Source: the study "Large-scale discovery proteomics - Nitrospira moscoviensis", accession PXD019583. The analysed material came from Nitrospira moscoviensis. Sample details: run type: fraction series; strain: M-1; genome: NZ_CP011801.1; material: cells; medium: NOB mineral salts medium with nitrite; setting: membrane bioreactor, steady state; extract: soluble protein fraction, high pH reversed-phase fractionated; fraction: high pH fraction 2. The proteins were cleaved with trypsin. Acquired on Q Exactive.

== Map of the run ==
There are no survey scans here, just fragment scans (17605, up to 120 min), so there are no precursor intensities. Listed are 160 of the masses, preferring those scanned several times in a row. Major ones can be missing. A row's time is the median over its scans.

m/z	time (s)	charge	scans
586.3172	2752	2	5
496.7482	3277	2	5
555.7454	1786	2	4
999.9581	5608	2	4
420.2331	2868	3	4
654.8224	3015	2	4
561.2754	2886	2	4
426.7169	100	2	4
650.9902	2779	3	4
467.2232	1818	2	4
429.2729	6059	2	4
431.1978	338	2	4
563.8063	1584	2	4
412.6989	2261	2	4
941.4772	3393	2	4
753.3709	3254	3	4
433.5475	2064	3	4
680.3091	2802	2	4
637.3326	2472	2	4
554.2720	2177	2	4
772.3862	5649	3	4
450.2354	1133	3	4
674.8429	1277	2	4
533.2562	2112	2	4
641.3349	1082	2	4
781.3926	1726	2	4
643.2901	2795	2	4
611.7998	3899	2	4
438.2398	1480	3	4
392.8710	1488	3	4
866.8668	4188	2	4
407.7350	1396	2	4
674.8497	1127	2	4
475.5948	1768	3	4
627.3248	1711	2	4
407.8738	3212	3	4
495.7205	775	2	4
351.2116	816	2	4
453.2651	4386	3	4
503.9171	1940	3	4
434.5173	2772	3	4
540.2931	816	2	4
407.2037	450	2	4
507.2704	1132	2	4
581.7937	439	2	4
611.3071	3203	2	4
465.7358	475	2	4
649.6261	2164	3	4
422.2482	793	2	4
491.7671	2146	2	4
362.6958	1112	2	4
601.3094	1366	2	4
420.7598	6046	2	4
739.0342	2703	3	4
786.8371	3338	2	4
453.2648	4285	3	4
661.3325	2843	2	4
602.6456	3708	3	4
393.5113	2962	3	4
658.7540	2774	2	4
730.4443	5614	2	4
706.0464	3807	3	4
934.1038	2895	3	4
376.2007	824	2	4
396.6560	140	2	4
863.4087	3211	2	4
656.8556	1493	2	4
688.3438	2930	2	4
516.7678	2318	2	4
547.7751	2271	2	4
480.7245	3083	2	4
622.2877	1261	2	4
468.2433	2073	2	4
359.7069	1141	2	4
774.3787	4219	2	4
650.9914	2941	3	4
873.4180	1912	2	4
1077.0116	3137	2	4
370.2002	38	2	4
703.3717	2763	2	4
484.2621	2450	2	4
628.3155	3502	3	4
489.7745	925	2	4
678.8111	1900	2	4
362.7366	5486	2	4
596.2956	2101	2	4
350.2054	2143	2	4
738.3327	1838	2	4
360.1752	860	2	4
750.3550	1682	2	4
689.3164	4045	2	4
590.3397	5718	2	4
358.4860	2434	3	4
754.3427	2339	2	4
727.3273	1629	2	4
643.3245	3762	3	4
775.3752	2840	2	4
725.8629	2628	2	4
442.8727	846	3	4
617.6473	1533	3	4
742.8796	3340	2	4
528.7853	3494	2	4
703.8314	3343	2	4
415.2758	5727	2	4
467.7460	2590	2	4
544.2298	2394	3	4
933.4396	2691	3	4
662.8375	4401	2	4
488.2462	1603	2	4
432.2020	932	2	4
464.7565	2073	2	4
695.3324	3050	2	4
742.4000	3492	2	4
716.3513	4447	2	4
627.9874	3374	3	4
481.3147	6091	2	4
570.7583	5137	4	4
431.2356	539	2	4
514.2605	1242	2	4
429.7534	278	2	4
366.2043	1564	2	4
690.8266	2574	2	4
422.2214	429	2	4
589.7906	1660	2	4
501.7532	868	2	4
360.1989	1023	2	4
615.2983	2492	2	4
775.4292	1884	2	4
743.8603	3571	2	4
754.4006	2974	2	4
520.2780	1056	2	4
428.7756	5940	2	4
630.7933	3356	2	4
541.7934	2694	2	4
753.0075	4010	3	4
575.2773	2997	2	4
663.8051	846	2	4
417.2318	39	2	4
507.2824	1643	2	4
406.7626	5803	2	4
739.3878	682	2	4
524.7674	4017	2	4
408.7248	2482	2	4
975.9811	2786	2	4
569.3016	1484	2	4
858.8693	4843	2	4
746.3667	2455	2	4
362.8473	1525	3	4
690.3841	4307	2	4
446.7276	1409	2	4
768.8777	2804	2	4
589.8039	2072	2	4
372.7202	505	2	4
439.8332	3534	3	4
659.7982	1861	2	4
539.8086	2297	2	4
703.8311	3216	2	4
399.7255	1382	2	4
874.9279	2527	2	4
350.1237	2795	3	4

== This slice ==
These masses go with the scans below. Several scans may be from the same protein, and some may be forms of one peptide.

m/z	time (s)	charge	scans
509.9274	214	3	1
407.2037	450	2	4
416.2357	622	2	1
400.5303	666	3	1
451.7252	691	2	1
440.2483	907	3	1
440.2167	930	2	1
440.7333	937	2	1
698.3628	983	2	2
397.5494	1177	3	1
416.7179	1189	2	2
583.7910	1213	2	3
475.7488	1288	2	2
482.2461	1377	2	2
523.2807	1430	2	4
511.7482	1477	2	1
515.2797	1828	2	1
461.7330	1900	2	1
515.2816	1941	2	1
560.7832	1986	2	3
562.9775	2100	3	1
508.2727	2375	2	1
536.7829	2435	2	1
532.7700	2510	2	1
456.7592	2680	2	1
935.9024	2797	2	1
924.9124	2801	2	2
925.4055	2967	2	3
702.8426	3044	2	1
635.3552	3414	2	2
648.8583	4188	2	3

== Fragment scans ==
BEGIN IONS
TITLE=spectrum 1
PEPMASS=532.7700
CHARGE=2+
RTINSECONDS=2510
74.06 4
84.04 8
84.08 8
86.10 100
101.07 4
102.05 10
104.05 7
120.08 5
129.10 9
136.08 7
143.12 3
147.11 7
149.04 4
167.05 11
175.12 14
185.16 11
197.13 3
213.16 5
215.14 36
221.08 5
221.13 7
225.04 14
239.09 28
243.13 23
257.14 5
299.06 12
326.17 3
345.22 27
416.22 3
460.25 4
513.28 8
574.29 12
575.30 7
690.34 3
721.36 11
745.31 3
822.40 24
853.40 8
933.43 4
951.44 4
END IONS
Candidate: LETFNDGLR, 0.99
Fragment matches: 86.10 = immonium L/I | 215.14 = a2 | 345.22 = y3 | 822.40 = y7 | 243.13 = b2 | 175.12 = y1 | 574.29 = y5 | 721.36 = y6 | 102.05 = immonium E | 84.04 = immonium E-H2O | 120.08 = immonium F | 460.25 = y4 | 74.06 = immonium T | 933.43 = y8-H2O | 326.17 = b3-H2O

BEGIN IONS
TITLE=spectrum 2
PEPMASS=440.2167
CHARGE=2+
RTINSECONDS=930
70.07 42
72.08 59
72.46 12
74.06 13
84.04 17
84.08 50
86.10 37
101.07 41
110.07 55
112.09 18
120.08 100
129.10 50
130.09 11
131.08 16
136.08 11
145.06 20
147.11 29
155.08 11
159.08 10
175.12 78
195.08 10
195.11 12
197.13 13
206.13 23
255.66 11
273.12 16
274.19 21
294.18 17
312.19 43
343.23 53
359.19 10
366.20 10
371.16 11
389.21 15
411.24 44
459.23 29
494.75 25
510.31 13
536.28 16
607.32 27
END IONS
Candidate: SGQAFVDR, 0.99
Fragment matches: 120.08 = immonium F | 175.12 = y1 | 72.08 = immonium V | 101.07 = immonium Q | 607.32 = y5 | 145.06 = b2 | 112.09 = immonium R-NH3 | 84.04 = immonium Q-NH3 | 273.12 = b3 | 536.28 = y4 | 389.21 = y3 | 359.19 = y6-H2O^2+

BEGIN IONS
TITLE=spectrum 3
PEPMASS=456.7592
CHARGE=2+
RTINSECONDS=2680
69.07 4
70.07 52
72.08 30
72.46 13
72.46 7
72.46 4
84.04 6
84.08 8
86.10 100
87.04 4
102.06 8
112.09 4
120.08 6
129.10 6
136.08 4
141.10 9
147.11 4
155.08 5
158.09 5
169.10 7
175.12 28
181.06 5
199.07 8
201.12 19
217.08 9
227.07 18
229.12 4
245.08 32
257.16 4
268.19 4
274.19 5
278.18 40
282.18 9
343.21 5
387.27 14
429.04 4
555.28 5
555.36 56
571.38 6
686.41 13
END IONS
Candidate: EDIPALVR, 0.80 or other, 0.20
Fragment matches: 86.10 = immonium L/I | 555.36 = y5 | 70.07 = immonium P | 278.18 = y5^2+ | 245.08 = b2 | 72.08 = immonium V | 175.12 = y1 | 201.12 = internal DI-CO | 227.07 = b2-H2O | 387.27 = y3 | 217.08 = a2 | 141.10 = internal PA-CO | 282.18 = internal IPA | 102.06 = a1 | 169.10 = internal PA | 84.04 = immonium E-H2O | 274.19 = y2 | 158.09 = y1-NH3 | 257.16 = y2-NH3 | 229.12 = internal DI | 112.09 = immonium R-NH3

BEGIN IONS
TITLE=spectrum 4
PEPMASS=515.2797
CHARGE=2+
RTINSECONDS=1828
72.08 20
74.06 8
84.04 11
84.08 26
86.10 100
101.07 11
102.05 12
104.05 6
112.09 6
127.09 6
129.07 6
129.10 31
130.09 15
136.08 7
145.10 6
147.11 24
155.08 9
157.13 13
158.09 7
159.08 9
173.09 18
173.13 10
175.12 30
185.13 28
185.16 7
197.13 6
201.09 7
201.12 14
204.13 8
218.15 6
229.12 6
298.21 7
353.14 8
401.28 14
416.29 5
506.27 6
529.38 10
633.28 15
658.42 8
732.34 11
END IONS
Candidate: IALVGEN[+0.9840]GAGK, 0.90
Fragment matches: 86.10 = immonium L/I | 129.10 = y1-H2O | 185.13 = b2 | 84.08 = immonium K-NH3 | 147.11 = y1 | 72.08 = immonium V | 633.28 = y7 | 130.09 = y1-NH3 | 157.13 = a2 | 102.05 = immonium E | 84.04 = immonium E-H2O | 101.07 = internal GA-CO | 732.34 = y8 | 204.13 = y2 | 298.21 = b3 | 506.27 = parent-H2O^2+ | 129.07 = internal GA

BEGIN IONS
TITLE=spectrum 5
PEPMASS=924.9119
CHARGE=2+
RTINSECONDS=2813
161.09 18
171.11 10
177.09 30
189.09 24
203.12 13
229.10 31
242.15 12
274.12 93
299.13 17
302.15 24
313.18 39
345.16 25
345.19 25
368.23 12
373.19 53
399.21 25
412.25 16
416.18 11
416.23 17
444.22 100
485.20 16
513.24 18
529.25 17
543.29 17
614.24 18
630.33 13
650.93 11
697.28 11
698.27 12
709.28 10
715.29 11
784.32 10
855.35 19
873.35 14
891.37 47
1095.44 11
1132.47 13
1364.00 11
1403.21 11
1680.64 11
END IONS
Candidate: AAMVAVSSGPSPSNGEETSA, 0.90
Fragment matches: 444.22 = b5 | 274.12 = b3 | 373.19 = b4 | 891.37 = y9 | 177.09 = y2 | 345.19 = a4 | 302.15 = internal AMV | 189.09 = internal TS | 161.09 = internal TS-CO | 614.24 = internal PSNGEE | 543.29 = b6 | 416.23 = a5 | 299.13 = internal PSN | 485.20 = internal PSNGE | 873.35 = y9-H2O | 1132.47 = y12 | 630.33 = b7 | 171.11 = internal VA

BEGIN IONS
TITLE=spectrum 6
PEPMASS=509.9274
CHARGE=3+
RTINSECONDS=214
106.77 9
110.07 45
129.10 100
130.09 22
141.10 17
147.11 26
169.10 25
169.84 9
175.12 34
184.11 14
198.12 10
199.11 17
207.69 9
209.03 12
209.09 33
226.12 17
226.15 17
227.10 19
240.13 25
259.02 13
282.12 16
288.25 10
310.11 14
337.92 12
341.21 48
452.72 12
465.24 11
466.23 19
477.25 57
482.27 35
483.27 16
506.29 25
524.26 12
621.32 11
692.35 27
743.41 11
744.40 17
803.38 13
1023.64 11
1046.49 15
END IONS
Candidate: NKPAAPEQADSSGKK, 0.90
Fragment matches: 129.10 = y1-H2O | 482.27 = b5 | 692.35 = y7 | 147.11 = y1 | 240.13 = internal PAA | 506.29 = y5 | 130.09 = y1-NH3 | 226.12 = b2-NH3 | 1046.49 = y10 | 803.38 = y8-NH3 | 621.32 = y6 | 465.24 = b5-NH3

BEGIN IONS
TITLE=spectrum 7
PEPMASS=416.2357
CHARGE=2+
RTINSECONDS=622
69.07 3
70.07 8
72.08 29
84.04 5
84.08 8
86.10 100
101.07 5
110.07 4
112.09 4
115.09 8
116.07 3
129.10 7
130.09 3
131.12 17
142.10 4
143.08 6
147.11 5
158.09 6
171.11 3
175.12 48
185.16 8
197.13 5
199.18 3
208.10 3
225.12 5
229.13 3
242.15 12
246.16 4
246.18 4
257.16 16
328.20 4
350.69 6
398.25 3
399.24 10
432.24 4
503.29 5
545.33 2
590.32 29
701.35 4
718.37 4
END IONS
Candidate: IQSGSIAR, 0.99
Fragment matches: 86.10 = immonium L/I | 175.12 = y1 | 590.32 = y6 | 242.15 = b2 | 158.09 = y1-NH3 | 350.69 = y7-H2O^2+ | 101.07 = immonium Q | 225.12 = b2-NH3 | 503.29 = y5 | 84.04 = immonium Q-NH3 | 718.37 = y7 | 112.09 = immonium R-NH3 | 246.16 = y2 | 701.35 = y7-NH3 | 229.13 = y2-NH3

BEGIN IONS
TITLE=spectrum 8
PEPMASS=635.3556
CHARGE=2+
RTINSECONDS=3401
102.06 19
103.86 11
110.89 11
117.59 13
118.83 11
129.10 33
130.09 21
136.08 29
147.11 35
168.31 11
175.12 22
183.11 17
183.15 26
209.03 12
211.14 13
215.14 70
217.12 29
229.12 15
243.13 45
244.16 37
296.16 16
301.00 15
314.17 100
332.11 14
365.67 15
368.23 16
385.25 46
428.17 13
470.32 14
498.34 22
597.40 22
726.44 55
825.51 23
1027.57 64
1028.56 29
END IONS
Candidate: IESDVEVIPIR, 0.99
Fragment matches: 215.14 = a2 | 1027.57 = y9 | 726.44 = y6 | 385.25 = y3 | 243.13 = b2 | 183.15 = internal IP-CO | 825.51 = y7 | 175.12 = y1 | 498.34 = y4 | 597.40 = y5 | 102.06 = immonium E | 368.23 = y3-NH3 | 229.12 = internal VE | 332.11 = internal ESD | 211.14 = internal IP

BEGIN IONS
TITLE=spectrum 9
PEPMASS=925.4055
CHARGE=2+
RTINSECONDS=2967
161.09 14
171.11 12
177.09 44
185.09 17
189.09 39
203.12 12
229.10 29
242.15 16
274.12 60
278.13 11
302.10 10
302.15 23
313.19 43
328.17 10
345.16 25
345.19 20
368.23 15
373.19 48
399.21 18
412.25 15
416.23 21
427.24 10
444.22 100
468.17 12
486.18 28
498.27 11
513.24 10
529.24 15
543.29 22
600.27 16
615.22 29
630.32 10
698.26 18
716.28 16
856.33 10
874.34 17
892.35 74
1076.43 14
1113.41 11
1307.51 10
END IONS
Compared with scan 5, the neutral mass is about 0.99 Da heavier. Recurring here: scan 5's b3, b4, b5, b6, b7 and y2. Moved by the same mass: scan 5's y9 to 892.35.
Candidate: AAMVAVSSGPSPSN[+0.9840]GEETSA, 0.80 or other, 0.20
Fragment matches: 444.22 = b5 | 892.35 = y9 | 274.12 = b3 | 373.19 = b4 | 177.09 = y2 | 189.09 = internal TS | 615.22 = internal PSN[+0.9840]GEE | 486.18 = internal PSN[+0.9840]GE | 302.15 = internal AMV | 543.29 = b6 | 416.23 = a5 | 345.19 = a4 | 874.34 = y9-H2O | 185.09 = internal PS | 1076.43 = y11 | 161.09 = internal TS-CO | 171.11 = internal VA | 278.13 = y3 | 630.32 = b7 | 1307.51 = y14 | 302.10 = internal N[+0.9840]GE

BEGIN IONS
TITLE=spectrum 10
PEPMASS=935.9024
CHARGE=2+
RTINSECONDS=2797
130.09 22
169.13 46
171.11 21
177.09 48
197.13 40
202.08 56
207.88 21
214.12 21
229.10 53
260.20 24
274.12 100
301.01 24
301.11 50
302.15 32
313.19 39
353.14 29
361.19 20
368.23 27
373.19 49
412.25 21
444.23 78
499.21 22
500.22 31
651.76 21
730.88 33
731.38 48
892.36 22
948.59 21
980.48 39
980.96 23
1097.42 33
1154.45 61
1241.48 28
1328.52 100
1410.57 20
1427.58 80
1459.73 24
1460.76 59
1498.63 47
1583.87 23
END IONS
Candidate: AAMVAVSSGPSPSNGEETSA plus a sodium ion in place of a proton (+21.982 Da), site not determined, 0.40 or other, 0.60
Fragment matches: 1328.52 = y14 | 274.12 = b3 | 1427.58 = y15 | 444.23 = b5 | 1154.45 = y12 | 202.08 = internal SN | 373.19 = b4 | 177.09 = y2 | 1498.63 = y16 | 1097.42 = y11 | 302.15 = internal AMV | 1241.48 = y13 | 171.11 = internal VA | 1410.57 = y15-NH3

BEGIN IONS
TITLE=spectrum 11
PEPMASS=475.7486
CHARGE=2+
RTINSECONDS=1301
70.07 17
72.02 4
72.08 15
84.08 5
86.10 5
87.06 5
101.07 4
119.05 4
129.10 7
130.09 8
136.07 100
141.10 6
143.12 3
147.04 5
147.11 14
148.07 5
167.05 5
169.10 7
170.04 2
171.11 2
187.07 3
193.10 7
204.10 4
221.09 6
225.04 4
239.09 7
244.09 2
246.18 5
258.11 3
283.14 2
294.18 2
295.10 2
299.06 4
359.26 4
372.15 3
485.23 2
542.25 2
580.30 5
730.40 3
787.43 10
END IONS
Candidate: YGNEQLVK, 0.99
Fragment matches: 136.07 = immonium Y | 72.08 = immonium V | 147.11 = y1 | 787.43 = y7 | 130.09 = y1-NH3 | 129.10 = y1-H2O | 193.10 = a2 | 221.09 = b2 | 87.06 = immonium N | 246.18 = y2 | 84.08 = immonium K-NH3 | 86.10 = immonium L/I | 359.26 = y3 | 101.07 = immonium Q | 372.15 = internal NEQ | 730.40 = y6 | 258.11 = internal EQ | 485.23 = internal NEQL | 244.09 = internal NE

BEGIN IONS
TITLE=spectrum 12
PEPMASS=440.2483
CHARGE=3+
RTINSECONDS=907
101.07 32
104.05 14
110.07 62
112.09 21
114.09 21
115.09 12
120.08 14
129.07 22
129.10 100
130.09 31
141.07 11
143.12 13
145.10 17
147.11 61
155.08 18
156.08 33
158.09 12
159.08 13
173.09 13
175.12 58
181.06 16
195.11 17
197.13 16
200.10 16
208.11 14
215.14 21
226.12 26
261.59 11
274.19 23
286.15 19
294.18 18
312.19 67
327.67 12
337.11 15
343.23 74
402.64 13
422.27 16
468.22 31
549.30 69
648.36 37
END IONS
Candidate: KEGDKLVSTSVR, 0.90
Fragment matches: 549.30 = y5 | 175.12 = y1 | 648.36 = y6 | 274.19 = y2 | 112.09 = immonium R-NH3 | 158.09 = y1-NH3 | 327.67 = b6-NH3^2+

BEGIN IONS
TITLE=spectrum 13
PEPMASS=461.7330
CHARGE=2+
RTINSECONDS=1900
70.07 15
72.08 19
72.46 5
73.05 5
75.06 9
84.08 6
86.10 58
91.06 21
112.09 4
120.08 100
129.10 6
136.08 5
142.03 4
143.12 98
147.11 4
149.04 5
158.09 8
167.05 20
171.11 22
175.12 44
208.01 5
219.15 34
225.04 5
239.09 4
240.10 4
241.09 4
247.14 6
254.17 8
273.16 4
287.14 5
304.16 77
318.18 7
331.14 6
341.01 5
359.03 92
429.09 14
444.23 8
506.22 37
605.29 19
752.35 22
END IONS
Candidate: GIFVSDER, 0.99
Fragment matches: 120.08 = immonium F | 143.12 = a2 | 304.16 = y2 | 86.10 = immonium L/I | 175.12 = y1 | 506.22 = y4 | 219.15 = internal FV-CO | 171.11 = b2 | 752.35 = y6 | 72.08 = immonium V | 605.29 = y5 | 158.09 = y1-NH3 | 318.18 = b3 | 247.14 = internal FV | 287.14 = y2-NH3 | 112.09 = immonium R-NH3

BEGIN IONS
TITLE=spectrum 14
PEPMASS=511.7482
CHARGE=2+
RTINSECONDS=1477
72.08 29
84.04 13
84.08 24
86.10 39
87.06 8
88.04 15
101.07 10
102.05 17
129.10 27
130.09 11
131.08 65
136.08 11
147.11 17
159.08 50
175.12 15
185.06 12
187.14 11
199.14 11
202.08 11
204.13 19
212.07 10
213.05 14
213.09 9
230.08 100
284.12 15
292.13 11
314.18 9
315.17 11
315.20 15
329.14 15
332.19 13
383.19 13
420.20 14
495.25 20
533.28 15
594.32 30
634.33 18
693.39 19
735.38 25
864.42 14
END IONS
Candidate: SAETTLNMR, 0.99
Fragment matches: 131.08 = a2 | 159.08 = b2 | 86.10 = immonium L/I | 735.38 = y6 | 634.33 = y5 | 102.05 = immonium E | 175.12 = y1 | 533.28 = y4 | 420.20 = y3 | 864.42 = y7 | 84.04 = immonium E-H2O | 87.06 = immonium N
Probably co-isolated: DNVVVYQGK/2 at m/z 511.27, with 147.11 = y1 | 204.13 = y2 | 230.08 = b2 | 329.14 = b3 | 332.19 = y3 | 495.25 = y4 | 594.32 = y5 | 693.39 = y6

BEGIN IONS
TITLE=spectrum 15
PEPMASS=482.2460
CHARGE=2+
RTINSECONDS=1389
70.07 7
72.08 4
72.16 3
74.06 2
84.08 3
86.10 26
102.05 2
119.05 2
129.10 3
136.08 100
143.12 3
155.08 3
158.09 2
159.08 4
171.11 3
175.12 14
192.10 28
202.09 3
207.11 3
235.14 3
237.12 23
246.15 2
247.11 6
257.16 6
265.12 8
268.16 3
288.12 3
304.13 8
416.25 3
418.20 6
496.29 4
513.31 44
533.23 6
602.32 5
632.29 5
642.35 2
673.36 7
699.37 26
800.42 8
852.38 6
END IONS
Candidate: YTGEPGIAR, 0.99
Fragment matches: 136.08 = immonium Y | 513.31 = y5 | 699.37 = y7 | 86.10 = immonium L/I | 237.12 = a2 | 175.12 = y1 | 800.42 = y8 | 265.12 = b2 | 304.13 = b3-H2O | 70.07 = immonium P | 257.16 = y5^2+ | 247.11 = b2-H2O | 159.08 = internal TG | 496.29 = y5-NH3 | 288.12 = internal TGE | 155.08 = internal PG | 268.16 = internal PGI | 143.12 = internal GI-CO | 416.25 = y4 | 171.11 = internal GI | 102.05 = immonium E | 158.09 = y1-NH3 | 642.35 = y6 | 246.15 = y2 | 74.06 = immonium T

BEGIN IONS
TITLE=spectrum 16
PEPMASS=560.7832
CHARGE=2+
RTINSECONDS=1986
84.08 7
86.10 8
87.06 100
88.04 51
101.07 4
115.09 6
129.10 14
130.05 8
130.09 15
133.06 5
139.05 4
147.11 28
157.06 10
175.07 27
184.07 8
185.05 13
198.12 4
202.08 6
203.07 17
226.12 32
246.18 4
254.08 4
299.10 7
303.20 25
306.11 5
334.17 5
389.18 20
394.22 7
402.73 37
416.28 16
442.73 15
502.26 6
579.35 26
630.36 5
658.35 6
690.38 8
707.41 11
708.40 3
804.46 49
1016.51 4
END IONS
Candidate: DSNPQYLGVK, 0.99
Fragment matches: 87.06 = immonium N | 88.04 = a1 | 804.46 = y7 | 402.73 = y7^2+ | 226.12 = internal PQ | 147.11 = y1 | 175.07 = a2 | 579.35 = y5 | 303.20 = y3 | 389.18 = internal PQY | 203.07 = b2 | 416.28 = y4 | 130.09 = y1-NH3 | 129.10 = y1-H2O | 185.05 = b2-H2O | 707.41 = y6 | 86.10 = immonium L/I | 690.38 = y6-NH3 | 184.07 = internal SN-H2O | 394.22 = y7-NH3^2+ | 84.08 = immonium K-NH3 | 299.10 = b3-H2O | 658.35 = internal PQYLGV | 502.26 = internal PQYL | 202.08 = internal SN | 334.17 = internal YLG | 246.18 = y2 | 198.12 = internal PQ-CO | 101.07 = immonium Q

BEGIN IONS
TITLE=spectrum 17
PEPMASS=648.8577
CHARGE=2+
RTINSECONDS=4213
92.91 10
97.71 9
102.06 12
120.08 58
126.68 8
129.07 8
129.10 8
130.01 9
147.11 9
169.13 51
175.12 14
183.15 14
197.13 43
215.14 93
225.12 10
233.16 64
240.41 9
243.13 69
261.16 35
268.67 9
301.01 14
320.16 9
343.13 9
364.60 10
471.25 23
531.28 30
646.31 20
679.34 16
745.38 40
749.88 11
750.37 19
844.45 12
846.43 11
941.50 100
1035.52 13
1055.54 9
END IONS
Candidate: ELLPVVDNLER, 0.99
Fragment matches: 941.50 = y8 | 215.14 = a2 | 243.13 = b2 | 169.13 = internal PV-CO | 197.13 = internal PV | 745.38 = y6 | 531.28 = y4 | 471.25 = y8^2+ | 646.31 = y5 | 175.12 = y1 | 844.45 = y7 | 102.06 = a1 | 225.12 = b2-H2O

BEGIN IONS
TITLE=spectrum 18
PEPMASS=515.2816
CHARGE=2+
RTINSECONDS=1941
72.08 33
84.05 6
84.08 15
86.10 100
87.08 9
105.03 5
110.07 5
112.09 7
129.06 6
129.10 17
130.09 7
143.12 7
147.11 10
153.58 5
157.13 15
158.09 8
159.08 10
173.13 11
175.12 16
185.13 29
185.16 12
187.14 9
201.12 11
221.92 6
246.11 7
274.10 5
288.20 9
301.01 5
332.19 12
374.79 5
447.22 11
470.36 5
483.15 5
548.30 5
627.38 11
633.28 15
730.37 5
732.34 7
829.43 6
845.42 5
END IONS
The same precursor as scan 4, but 2 min later. Recurring here: scan 4's b2, y1, y7 and y8.
Candidate: IALVGEN[+0.9840]GAGK, 0.98
Fragment matches: 86.10 = immonium L/I | 72.08 = immonium V | 185.13 = b2 | 129.10 = y1-H2O | 633.28 = y7 | 84.08 = immonium K-NH3 | 157.13 = a2 | 332.19 = y4 | 447.22 = y5 | 147.11 = y1 | 130.09 = y1-NH3 | 732.34 = y8 | 84.05 = immonium E-H2O | 129.06 = internal GA | 845.42 = y9

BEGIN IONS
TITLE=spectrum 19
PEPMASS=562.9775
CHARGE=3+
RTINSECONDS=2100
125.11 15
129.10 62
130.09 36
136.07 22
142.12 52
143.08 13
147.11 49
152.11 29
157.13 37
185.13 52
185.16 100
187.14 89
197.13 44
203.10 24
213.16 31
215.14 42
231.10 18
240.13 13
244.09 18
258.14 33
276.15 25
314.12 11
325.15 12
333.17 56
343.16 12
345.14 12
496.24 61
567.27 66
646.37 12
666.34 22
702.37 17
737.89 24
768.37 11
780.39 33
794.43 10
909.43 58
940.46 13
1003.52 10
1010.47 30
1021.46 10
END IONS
Candidate: VLAASNKDLEKEIEK, 0.99
Fragment matches: 185.16 = a2 | 129.10 = y1-H2O | 147.11 = y1 | 130.09 = y1-NH3 | 258.14 = y2-H2O | 213.16 = b2 | 276.15 = y2 | 737.89 = y13^2+ | 702.37 = y12^2+ | 646.37 = y5 | 1003.52 = y8 | 794.43 = y14^2+

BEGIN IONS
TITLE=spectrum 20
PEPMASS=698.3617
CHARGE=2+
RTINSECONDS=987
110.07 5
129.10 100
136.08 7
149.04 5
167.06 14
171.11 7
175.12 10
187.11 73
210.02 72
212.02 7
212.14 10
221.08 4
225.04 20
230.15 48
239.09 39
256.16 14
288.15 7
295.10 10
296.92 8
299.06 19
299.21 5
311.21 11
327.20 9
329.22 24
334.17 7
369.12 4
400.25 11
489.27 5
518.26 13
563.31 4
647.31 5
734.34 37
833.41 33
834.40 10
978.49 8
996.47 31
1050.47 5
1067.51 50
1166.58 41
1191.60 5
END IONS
Candidate: TKVAYVSEQGSAR, 0.99
Fragment matches: 187.11 = internal VS | 1067.51 = y10 | 230.15 = b2 | 1166.58 = y11 | 734.34 = y7 | 833.41 = y8 | 996.47 = y9 | 329.22 = b3 | 518.26 = y5 | 311.21 = b3-H2O | 400.25 = b4 | 175.12 = y1 | 212.14 = b2-H2O | 171.11 = internal VA | 334.17 = internal VAY | 136.08 = immonium Y | 299.21 = internal KVA | 647.31 = y6 | 1050.47 = y10-NH3 | 563.31 = b5

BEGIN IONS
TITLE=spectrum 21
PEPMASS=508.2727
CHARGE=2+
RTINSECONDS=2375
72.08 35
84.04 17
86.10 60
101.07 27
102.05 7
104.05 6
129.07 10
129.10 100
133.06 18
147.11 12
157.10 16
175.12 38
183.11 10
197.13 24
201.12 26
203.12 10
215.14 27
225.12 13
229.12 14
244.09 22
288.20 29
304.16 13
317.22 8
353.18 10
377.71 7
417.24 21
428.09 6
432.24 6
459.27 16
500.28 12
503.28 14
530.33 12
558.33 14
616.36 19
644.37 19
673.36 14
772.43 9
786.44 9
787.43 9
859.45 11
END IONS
Candidate: ELENIIER, 0.90
Fragment matches: 86.10 = immonium L/I | 175.12 = y1 | 215.14 = a2 | 417.24 = y3 | 644.37 = y5 | 84.04 = immonium E-H2O | 304.16 = y2 | 225.12 = b2-H2O | 530.33 = y4 | 102.05 = a1

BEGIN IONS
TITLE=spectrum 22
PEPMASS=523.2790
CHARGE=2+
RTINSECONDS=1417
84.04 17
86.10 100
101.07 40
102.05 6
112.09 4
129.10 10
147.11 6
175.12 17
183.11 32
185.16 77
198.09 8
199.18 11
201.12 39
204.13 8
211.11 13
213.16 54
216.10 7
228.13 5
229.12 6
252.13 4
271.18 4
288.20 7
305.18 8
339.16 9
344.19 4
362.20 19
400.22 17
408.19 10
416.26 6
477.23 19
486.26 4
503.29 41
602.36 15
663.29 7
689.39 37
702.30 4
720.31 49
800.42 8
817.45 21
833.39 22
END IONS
Candidate: VLIGGEN[+0.9840]GTGK, 0.99
Fragment matches: 86.10 = immonium L/I | 185.16 = a2 | 213.16 = b2 | 720.31 = y8 | 833.39 = y9 | 362.20 = y4 | 477.23 = y5 | 84.04 = immonium E-H2O | 129.10 = y1-H2O | 198.09 = internal GTG-H2O | 305.18 = y3 | 204.13 = y2 | 216.10 = internal GTG | 663.29 = y7 | 102.05 = immonium E | 147.11 = y1 | 228.13 = internal IGG | 344.19 = y4-H2O | 702.30 = y8-H2O
Probably co-isolated: EVQSVSQLR/2 at m/z 523.29, with 175.12 = y1 | 229.12 = b2 | 288.20 = y2 | 416.26 = y3 | 503.29 = y4 | 602.36 = y5 | 689.39 = y6 | 817.45 = y7

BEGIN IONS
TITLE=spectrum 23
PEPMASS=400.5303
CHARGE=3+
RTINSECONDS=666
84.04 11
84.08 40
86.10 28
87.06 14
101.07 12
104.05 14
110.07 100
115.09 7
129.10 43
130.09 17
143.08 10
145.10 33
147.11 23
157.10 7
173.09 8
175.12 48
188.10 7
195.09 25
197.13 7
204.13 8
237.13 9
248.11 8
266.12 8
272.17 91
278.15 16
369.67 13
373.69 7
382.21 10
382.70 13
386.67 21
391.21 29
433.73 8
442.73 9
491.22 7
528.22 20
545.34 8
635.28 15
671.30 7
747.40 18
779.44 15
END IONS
Candidate: NTLVHGGGGEMK, 0.90
Fragment matches: 110.07 = immonium H | 129.10 = y1-H2O | 84.08 = immonium K-NH3 | 86.10 = immonium L/I | 147.11 = y1 | 386.67 = y8^2+ | 130.09 = y1-NH3 | 278.15 = y2 | 635.28 = y7 | 87.06 = a1 | 104.05 = immonium M | 84.04 = immonium E-H2O | 188.10 = a2

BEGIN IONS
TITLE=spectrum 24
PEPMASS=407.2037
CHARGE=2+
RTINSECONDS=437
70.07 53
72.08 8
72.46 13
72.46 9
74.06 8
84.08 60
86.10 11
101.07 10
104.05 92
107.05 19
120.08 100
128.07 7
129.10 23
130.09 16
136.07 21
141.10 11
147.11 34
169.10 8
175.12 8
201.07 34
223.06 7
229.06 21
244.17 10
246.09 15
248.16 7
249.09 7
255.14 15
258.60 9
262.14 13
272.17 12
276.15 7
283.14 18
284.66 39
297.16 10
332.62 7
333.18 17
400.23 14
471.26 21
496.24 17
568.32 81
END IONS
Candidate: MNPAQPR, 0.99
Fragment matches: 104.05 = immonium M | 568.32 = y5 | 70.07 = immonium P | 284.66 = y5^2+ | 229.06 = b2-NH3 | 471.26 = y4 | 255.14 = y2-NH3 | 246.09 = b2 | 400.23 = y3 | 272.17 = y2 | 141.10 = internal PA-CO | 297.16 = internal PAQ | 101.07 = immonium Q | 169.10 = internal PA | 175.12 = y1 | 276.15 = y5-NH3^2+

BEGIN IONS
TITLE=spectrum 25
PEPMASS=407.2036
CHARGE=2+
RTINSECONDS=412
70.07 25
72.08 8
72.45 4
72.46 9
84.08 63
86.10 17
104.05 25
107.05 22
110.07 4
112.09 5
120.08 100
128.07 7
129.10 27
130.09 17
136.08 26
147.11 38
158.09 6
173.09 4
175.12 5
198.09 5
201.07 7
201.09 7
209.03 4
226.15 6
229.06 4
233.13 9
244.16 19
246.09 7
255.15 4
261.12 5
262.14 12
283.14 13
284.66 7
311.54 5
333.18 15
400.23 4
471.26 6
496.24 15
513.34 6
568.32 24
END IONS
The same precursor as scan 24 and at about the same time. Shared peaks include scan 24's b2, y1, y3, y4, y5 and y5^2+.
Candidate: MNPAQPR, 0.98
Fragment matches: 104.05 = immonium M | 70.07 = immonium P | 568.32 = y5 | 284.66 = y5^2+ | 246.09 = b2 | 158.09 = y1-NH3 | 471.26 = y4 | 175.12 = y1 | 112.09 = immonium R-NH3 | 229.06 = b2-NH3 | 400.23 = y3 | 255.15 = y2-NH3

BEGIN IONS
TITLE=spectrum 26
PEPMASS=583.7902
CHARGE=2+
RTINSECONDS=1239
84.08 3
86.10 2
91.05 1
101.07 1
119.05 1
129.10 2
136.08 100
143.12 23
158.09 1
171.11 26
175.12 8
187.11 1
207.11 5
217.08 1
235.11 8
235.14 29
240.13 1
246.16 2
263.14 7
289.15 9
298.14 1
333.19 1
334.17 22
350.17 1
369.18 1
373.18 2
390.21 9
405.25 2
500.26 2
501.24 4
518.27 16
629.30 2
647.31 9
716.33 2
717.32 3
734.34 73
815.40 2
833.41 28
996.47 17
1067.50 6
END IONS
Compared with scan 20, this peptide measures about 229.14 Da lighter. Shared peaks include scan 20's y1, y5, y6, y7, y8, y9 and y10. Moved by the same mass: scan 20's b4 to 171.11 (b2 here), b5 to 334.17 (b3 here).
Candidate: VAYVSEQGSAR, 0.99
Fragment matches: 136.08 = immonium Y | 734.34 = y7 | 235.14 = internal YV-CO | 833.41 = y8 | 171.11 = b2 | 143.12 = a2 | 334.17 = b3 | 996.47 = y9 | 518.27 = y5 | 647.31 = y6 | 390.21 = y4 | 175.12 = y1 | 235.11 = internal AY | 263.14 = internal YV | 1067.50 = y10 | 207.11 = internal AY-CO | 501.24 = y5-NH3 | 717.32 = y7-NH3 | 716.33 = y7-H2O | 246.16 = y2 | 815.40 = y8-H2O | 629.30 = y6-H2O | 373.18 = y4-NH3 | 500.26 = y5-H2O | 333.19 = y3 | 217.08 = internal SE | 187.11 = internal VS | 158.09 = y1-NH3 | 350.17 = internal YVS | 101.07 = immonium Q

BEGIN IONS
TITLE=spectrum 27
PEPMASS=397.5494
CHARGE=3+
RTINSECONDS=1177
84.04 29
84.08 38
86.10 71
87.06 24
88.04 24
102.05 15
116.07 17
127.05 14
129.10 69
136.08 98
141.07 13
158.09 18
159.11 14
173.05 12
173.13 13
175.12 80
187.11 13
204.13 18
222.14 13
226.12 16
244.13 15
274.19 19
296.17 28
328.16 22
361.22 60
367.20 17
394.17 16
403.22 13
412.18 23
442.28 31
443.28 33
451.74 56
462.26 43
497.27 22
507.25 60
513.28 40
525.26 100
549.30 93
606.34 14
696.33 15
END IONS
Against scan 12, the neutral mass is about 128.10 Da lighter. Recurring here: scan 12's y1, y2 and y5.
Candidate: EGDKLVSTSVR, 0.99
Fragment matches: 525.26 = b5-H2O | 549.30 = y5 | 175.12 = y1 | 86.10 = immonium L/I | 361.22 = y3 | 462.26 = y4 | 84.08 = immonium K-NH3 | 84.04 = immonium E-H2O | 88.04 = immonium D | 412.18 = b4-H2O | 274.19 = y2 | 158.09 = y1-NH3 | 102.05 = a1

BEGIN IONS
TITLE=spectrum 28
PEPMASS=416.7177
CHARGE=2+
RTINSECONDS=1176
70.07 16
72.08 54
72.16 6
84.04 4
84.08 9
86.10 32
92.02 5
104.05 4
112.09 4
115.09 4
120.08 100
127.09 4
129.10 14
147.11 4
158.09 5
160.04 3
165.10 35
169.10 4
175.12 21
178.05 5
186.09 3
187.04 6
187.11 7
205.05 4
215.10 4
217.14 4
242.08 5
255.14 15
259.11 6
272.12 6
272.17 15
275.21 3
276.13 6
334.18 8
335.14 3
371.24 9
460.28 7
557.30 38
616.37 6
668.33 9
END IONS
Candidate: FQGEVPR, 0.95
Fragment matches: 120.08 = immonium F | 72.08 = immonium V | 557.30 = y5 | 175.12 = y1 | 70.07 = immonium P | 272.17 = y2 | 255.14 = y2-NH3 | 371.24 = y3 | 668.33 = y6-NH3 | 334.18 = y6-H2O^2+ | 259.11 = b2-NH3 | 276.13 = b2 | 158.09 = y1-NH3 | 84.04 = immonium E-H2O | 112.09 = immonium R-NH3

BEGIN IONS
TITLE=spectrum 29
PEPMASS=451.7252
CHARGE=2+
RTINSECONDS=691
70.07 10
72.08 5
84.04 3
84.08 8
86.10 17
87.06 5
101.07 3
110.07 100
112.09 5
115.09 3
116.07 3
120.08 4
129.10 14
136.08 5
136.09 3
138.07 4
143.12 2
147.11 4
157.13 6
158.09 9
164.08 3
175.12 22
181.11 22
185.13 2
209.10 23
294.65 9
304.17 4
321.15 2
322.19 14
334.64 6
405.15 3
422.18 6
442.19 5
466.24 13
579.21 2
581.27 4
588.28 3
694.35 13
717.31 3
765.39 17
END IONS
Candidate: HALDQYR, 0.99
Fragment matches: 110.07 = immonium H | 209.10 = b2 | 181.11 = a2 | 175.12 = y1 | 86.10 = immonium L/I | 765.39 = y6 | 322.19 = b3 | 466.24 = y3 | 694.35 = y5 | 158.09 = y1-NH3 | 157.13 = internal AL-CO | 136.08 = immonium Y | 112.09 = immonium R-NH3 | 304.17 = b3-H2O | 581.27 = y4 | 84.04 = immonium Q-NH3 | 101.07 = immonium Q | 185.13 = internal AL | 321.15 = y2-NH3

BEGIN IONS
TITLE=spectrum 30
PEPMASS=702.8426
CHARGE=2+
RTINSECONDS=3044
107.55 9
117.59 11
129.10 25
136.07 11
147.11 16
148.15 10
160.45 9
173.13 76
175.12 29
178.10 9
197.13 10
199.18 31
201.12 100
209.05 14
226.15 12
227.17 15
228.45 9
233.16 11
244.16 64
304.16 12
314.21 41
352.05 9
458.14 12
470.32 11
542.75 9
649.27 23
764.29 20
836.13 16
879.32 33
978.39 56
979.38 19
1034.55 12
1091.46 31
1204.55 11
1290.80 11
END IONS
Candidate: SILIVDDSEEER, 0.99
Fragment matches: 201.12 = b2 | 173.13 = a2 | 978.39 = y8 | 314.21 = b3 | 879.32 = y7 | 1091.46 = y9 | 199.18 = internal IL-CO | 175.12 = y1 | 649.27 = y5 | 764.29 = y6 | 227.17 = internal IL | 304.16 = y2 | 1204.55 = y10

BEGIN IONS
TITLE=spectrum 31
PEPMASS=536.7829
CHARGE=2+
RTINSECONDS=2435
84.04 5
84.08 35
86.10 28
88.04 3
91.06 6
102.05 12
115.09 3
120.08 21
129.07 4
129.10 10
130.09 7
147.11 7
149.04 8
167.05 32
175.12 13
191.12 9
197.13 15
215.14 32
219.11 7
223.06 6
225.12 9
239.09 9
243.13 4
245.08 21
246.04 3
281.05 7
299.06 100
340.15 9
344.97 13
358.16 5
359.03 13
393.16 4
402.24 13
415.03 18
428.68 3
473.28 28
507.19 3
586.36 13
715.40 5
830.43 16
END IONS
Candidate: EIDEIAGAVR, 0.99
Fragment matches: 215.14 = a2 | 86.10 = immonium L/I | 473.28 = y5 | 830.43 = y8 | 586.36 = y6 | 402.24 = y4 | 175.12 = y1 | 102.05 = a1 | 340.15 = b3-H2O | 225.12 = b2-H2O | 84.04 = immonium E-H2O | 715.40 = y7 | 358.16 = b3 | 243.13 = b2 | 88.04 = immonium D

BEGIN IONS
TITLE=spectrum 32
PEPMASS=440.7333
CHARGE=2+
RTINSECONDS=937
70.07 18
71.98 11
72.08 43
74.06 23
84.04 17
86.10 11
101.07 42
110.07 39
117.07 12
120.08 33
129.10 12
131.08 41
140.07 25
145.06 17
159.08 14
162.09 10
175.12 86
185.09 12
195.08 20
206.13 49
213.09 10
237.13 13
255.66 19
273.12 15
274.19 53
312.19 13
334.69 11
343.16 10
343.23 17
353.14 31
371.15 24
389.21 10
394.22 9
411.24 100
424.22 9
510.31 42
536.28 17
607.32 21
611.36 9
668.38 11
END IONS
Candidate: [-17.0265]-QTGTVHVR, 0.99
Fragment matches: 411.24 = y3 | 175.12 = y1 | 274.19 = y2 | 72.08 = immonium V | 101.07 = immonium Q | 510.31 = y4 | 131.08 = internal TG-CO | 110.07 = immonium H | 353.14 = b4-H2O | 371.15 = b4 | 74.06 = immonium T | 195.08 = b2-H2O | 255.66 = y4^2+ | 84.04 = a1 | 159.08 = internal TG | 237.13 = internal VH | 185.09 = a2 | 668.38 = y6 | 334.69 = y6^2+ | 213.09 = b2 | 343.16 = a4 | 394.22 = y3-NH3 | 611.36 = y5
Probably co-isolated: SGQAFVDR/2 at m/z 440.22, with 145.06 = b2 | 273.12 = b3 | 389.21 = y3 | 536.28 = y4 | 607.32 = y5

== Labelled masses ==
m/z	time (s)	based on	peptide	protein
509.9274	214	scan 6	NKPAAPEQADSSGKK	oxaA
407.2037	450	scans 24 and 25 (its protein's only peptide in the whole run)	MNPAQPR	Putative Universal stress protein (A0A0K2GHW2) (rests on one peptide)
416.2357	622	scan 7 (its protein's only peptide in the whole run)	IQSGSIAR	bipA (rests on one peptide)
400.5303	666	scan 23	NTLVHGGGGEMK	rsbT
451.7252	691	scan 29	HALDQYR	ntrX
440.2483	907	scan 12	KEGDKLVSTSVR	oxaA
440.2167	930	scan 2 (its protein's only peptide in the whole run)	SGQAFVDR	histidine kinase (A0A0K2GFC2) (rests on one peptide)
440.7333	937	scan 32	[-17.0265]-QTGTVHVR	oxaA
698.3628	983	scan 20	TKVAYVSEQGSAR	tolB
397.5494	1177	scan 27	EGDKLVSTSVR	oxaA
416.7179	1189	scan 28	FQGEVPR	nth
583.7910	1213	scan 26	VAYVSEQGSAR	tolB
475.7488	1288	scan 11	YGNEQLVK	grpE
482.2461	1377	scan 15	YTGEPGIAR	tolB
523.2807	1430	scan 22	VLIGGEN[+0.9840]GTGK	ntrX
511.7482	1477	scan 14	SAETTLNMR	Putative General secretion pathway protein D (A0A0K2GFN2)
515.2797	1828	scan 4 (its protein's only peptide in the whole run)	IALVGEN[+0.9840]GAGK	Putative ABC-type transport system, ATPase component (A0A0K2GHL6) (rests on one peptide)
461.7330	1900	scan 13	GIFVSDER	Putative Permease, YjgP/YjgQ family (A0A0K2GBN2)
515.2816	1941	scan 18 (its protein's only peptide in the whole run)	IALVGEN[+0.9840]GAGK	Putative ABC-type transport system, ATPase component (A0A0K2GHL6) (rests on one peptide)
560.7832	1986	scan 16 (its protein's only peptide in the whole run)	DSNPQYLGVK	rpmA (rests on one peptide)
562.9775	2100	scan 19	VLAASNKDLEKEIEK	ntrX
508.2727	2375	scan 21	ELENIIER	zraR
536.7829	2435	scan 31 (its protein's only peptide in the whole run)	EIDEIAGAVR	bioB (rests on one peptide)
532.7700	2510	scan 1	LETFNDGLR	rsbT
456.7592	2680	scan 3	EDIPALVR (uncertain)	ntrX, if the peptide is right
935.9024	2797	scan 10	AAMVAVSSGPSPSNGEETSA with a sodium ion in place of a proton (+21.982 Da); the site is not settled (only a guess)	grpE, if the peptide is right
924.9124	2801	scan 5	AAMVAVSSGPSPSNGEETSA	grpE
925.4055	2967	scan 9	AAMVAVSSGPSPSN[+0.9840]GEETSA (uncertain)	grpE, if the peptide is right
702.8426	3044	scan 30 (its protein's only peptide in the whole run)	SILIVDDSEEER	Putative Response regulator, CheY-like (A0A0K2GD68) (rests on one peptide)
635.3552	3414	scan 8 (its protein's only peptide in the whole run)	IESDVEVIPIR	adhC (rests on one peptide)
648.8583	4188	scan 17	ELLPVVDNLER	grpE

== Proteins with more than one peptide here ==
- Scans 1 and 23: 2 peptides of Serine/threonine-protein kinase RsbT (rsbT, A0A0K2GEQ4). These scans cover residues 51-71 of its 134 residues.
- Scans 5, 11 and 17: 3 peptides of Protein GrpE (grpE, A0A0K2GD65). These scans cover residues 85-103 and 185-204 of its 204 residues. Scans 9 and 10 may belong here too.
- Scans 6, 12, 27 and 32: 4 peptides of Membrane protein insertase YidC (oxaA, A0A0K2G780). These scans cover residues 278-297 and 549-563 of its 563 residues.
- Scans 15, 20 and 26: 3 peptides of Protein TolB (tolB, A0A0K2GGW8). These scans cover residues 168-189 of its 442 residues.
- Scans 19, 22 and 29: 3 peptides of Nitrogen assimilation regulatory protein NtrX (ntrX, A0A0K2G9K9). These scans cover residues 116-122, 164-174 and 276-290 of its 464 residues. Scan 3 may belong here too.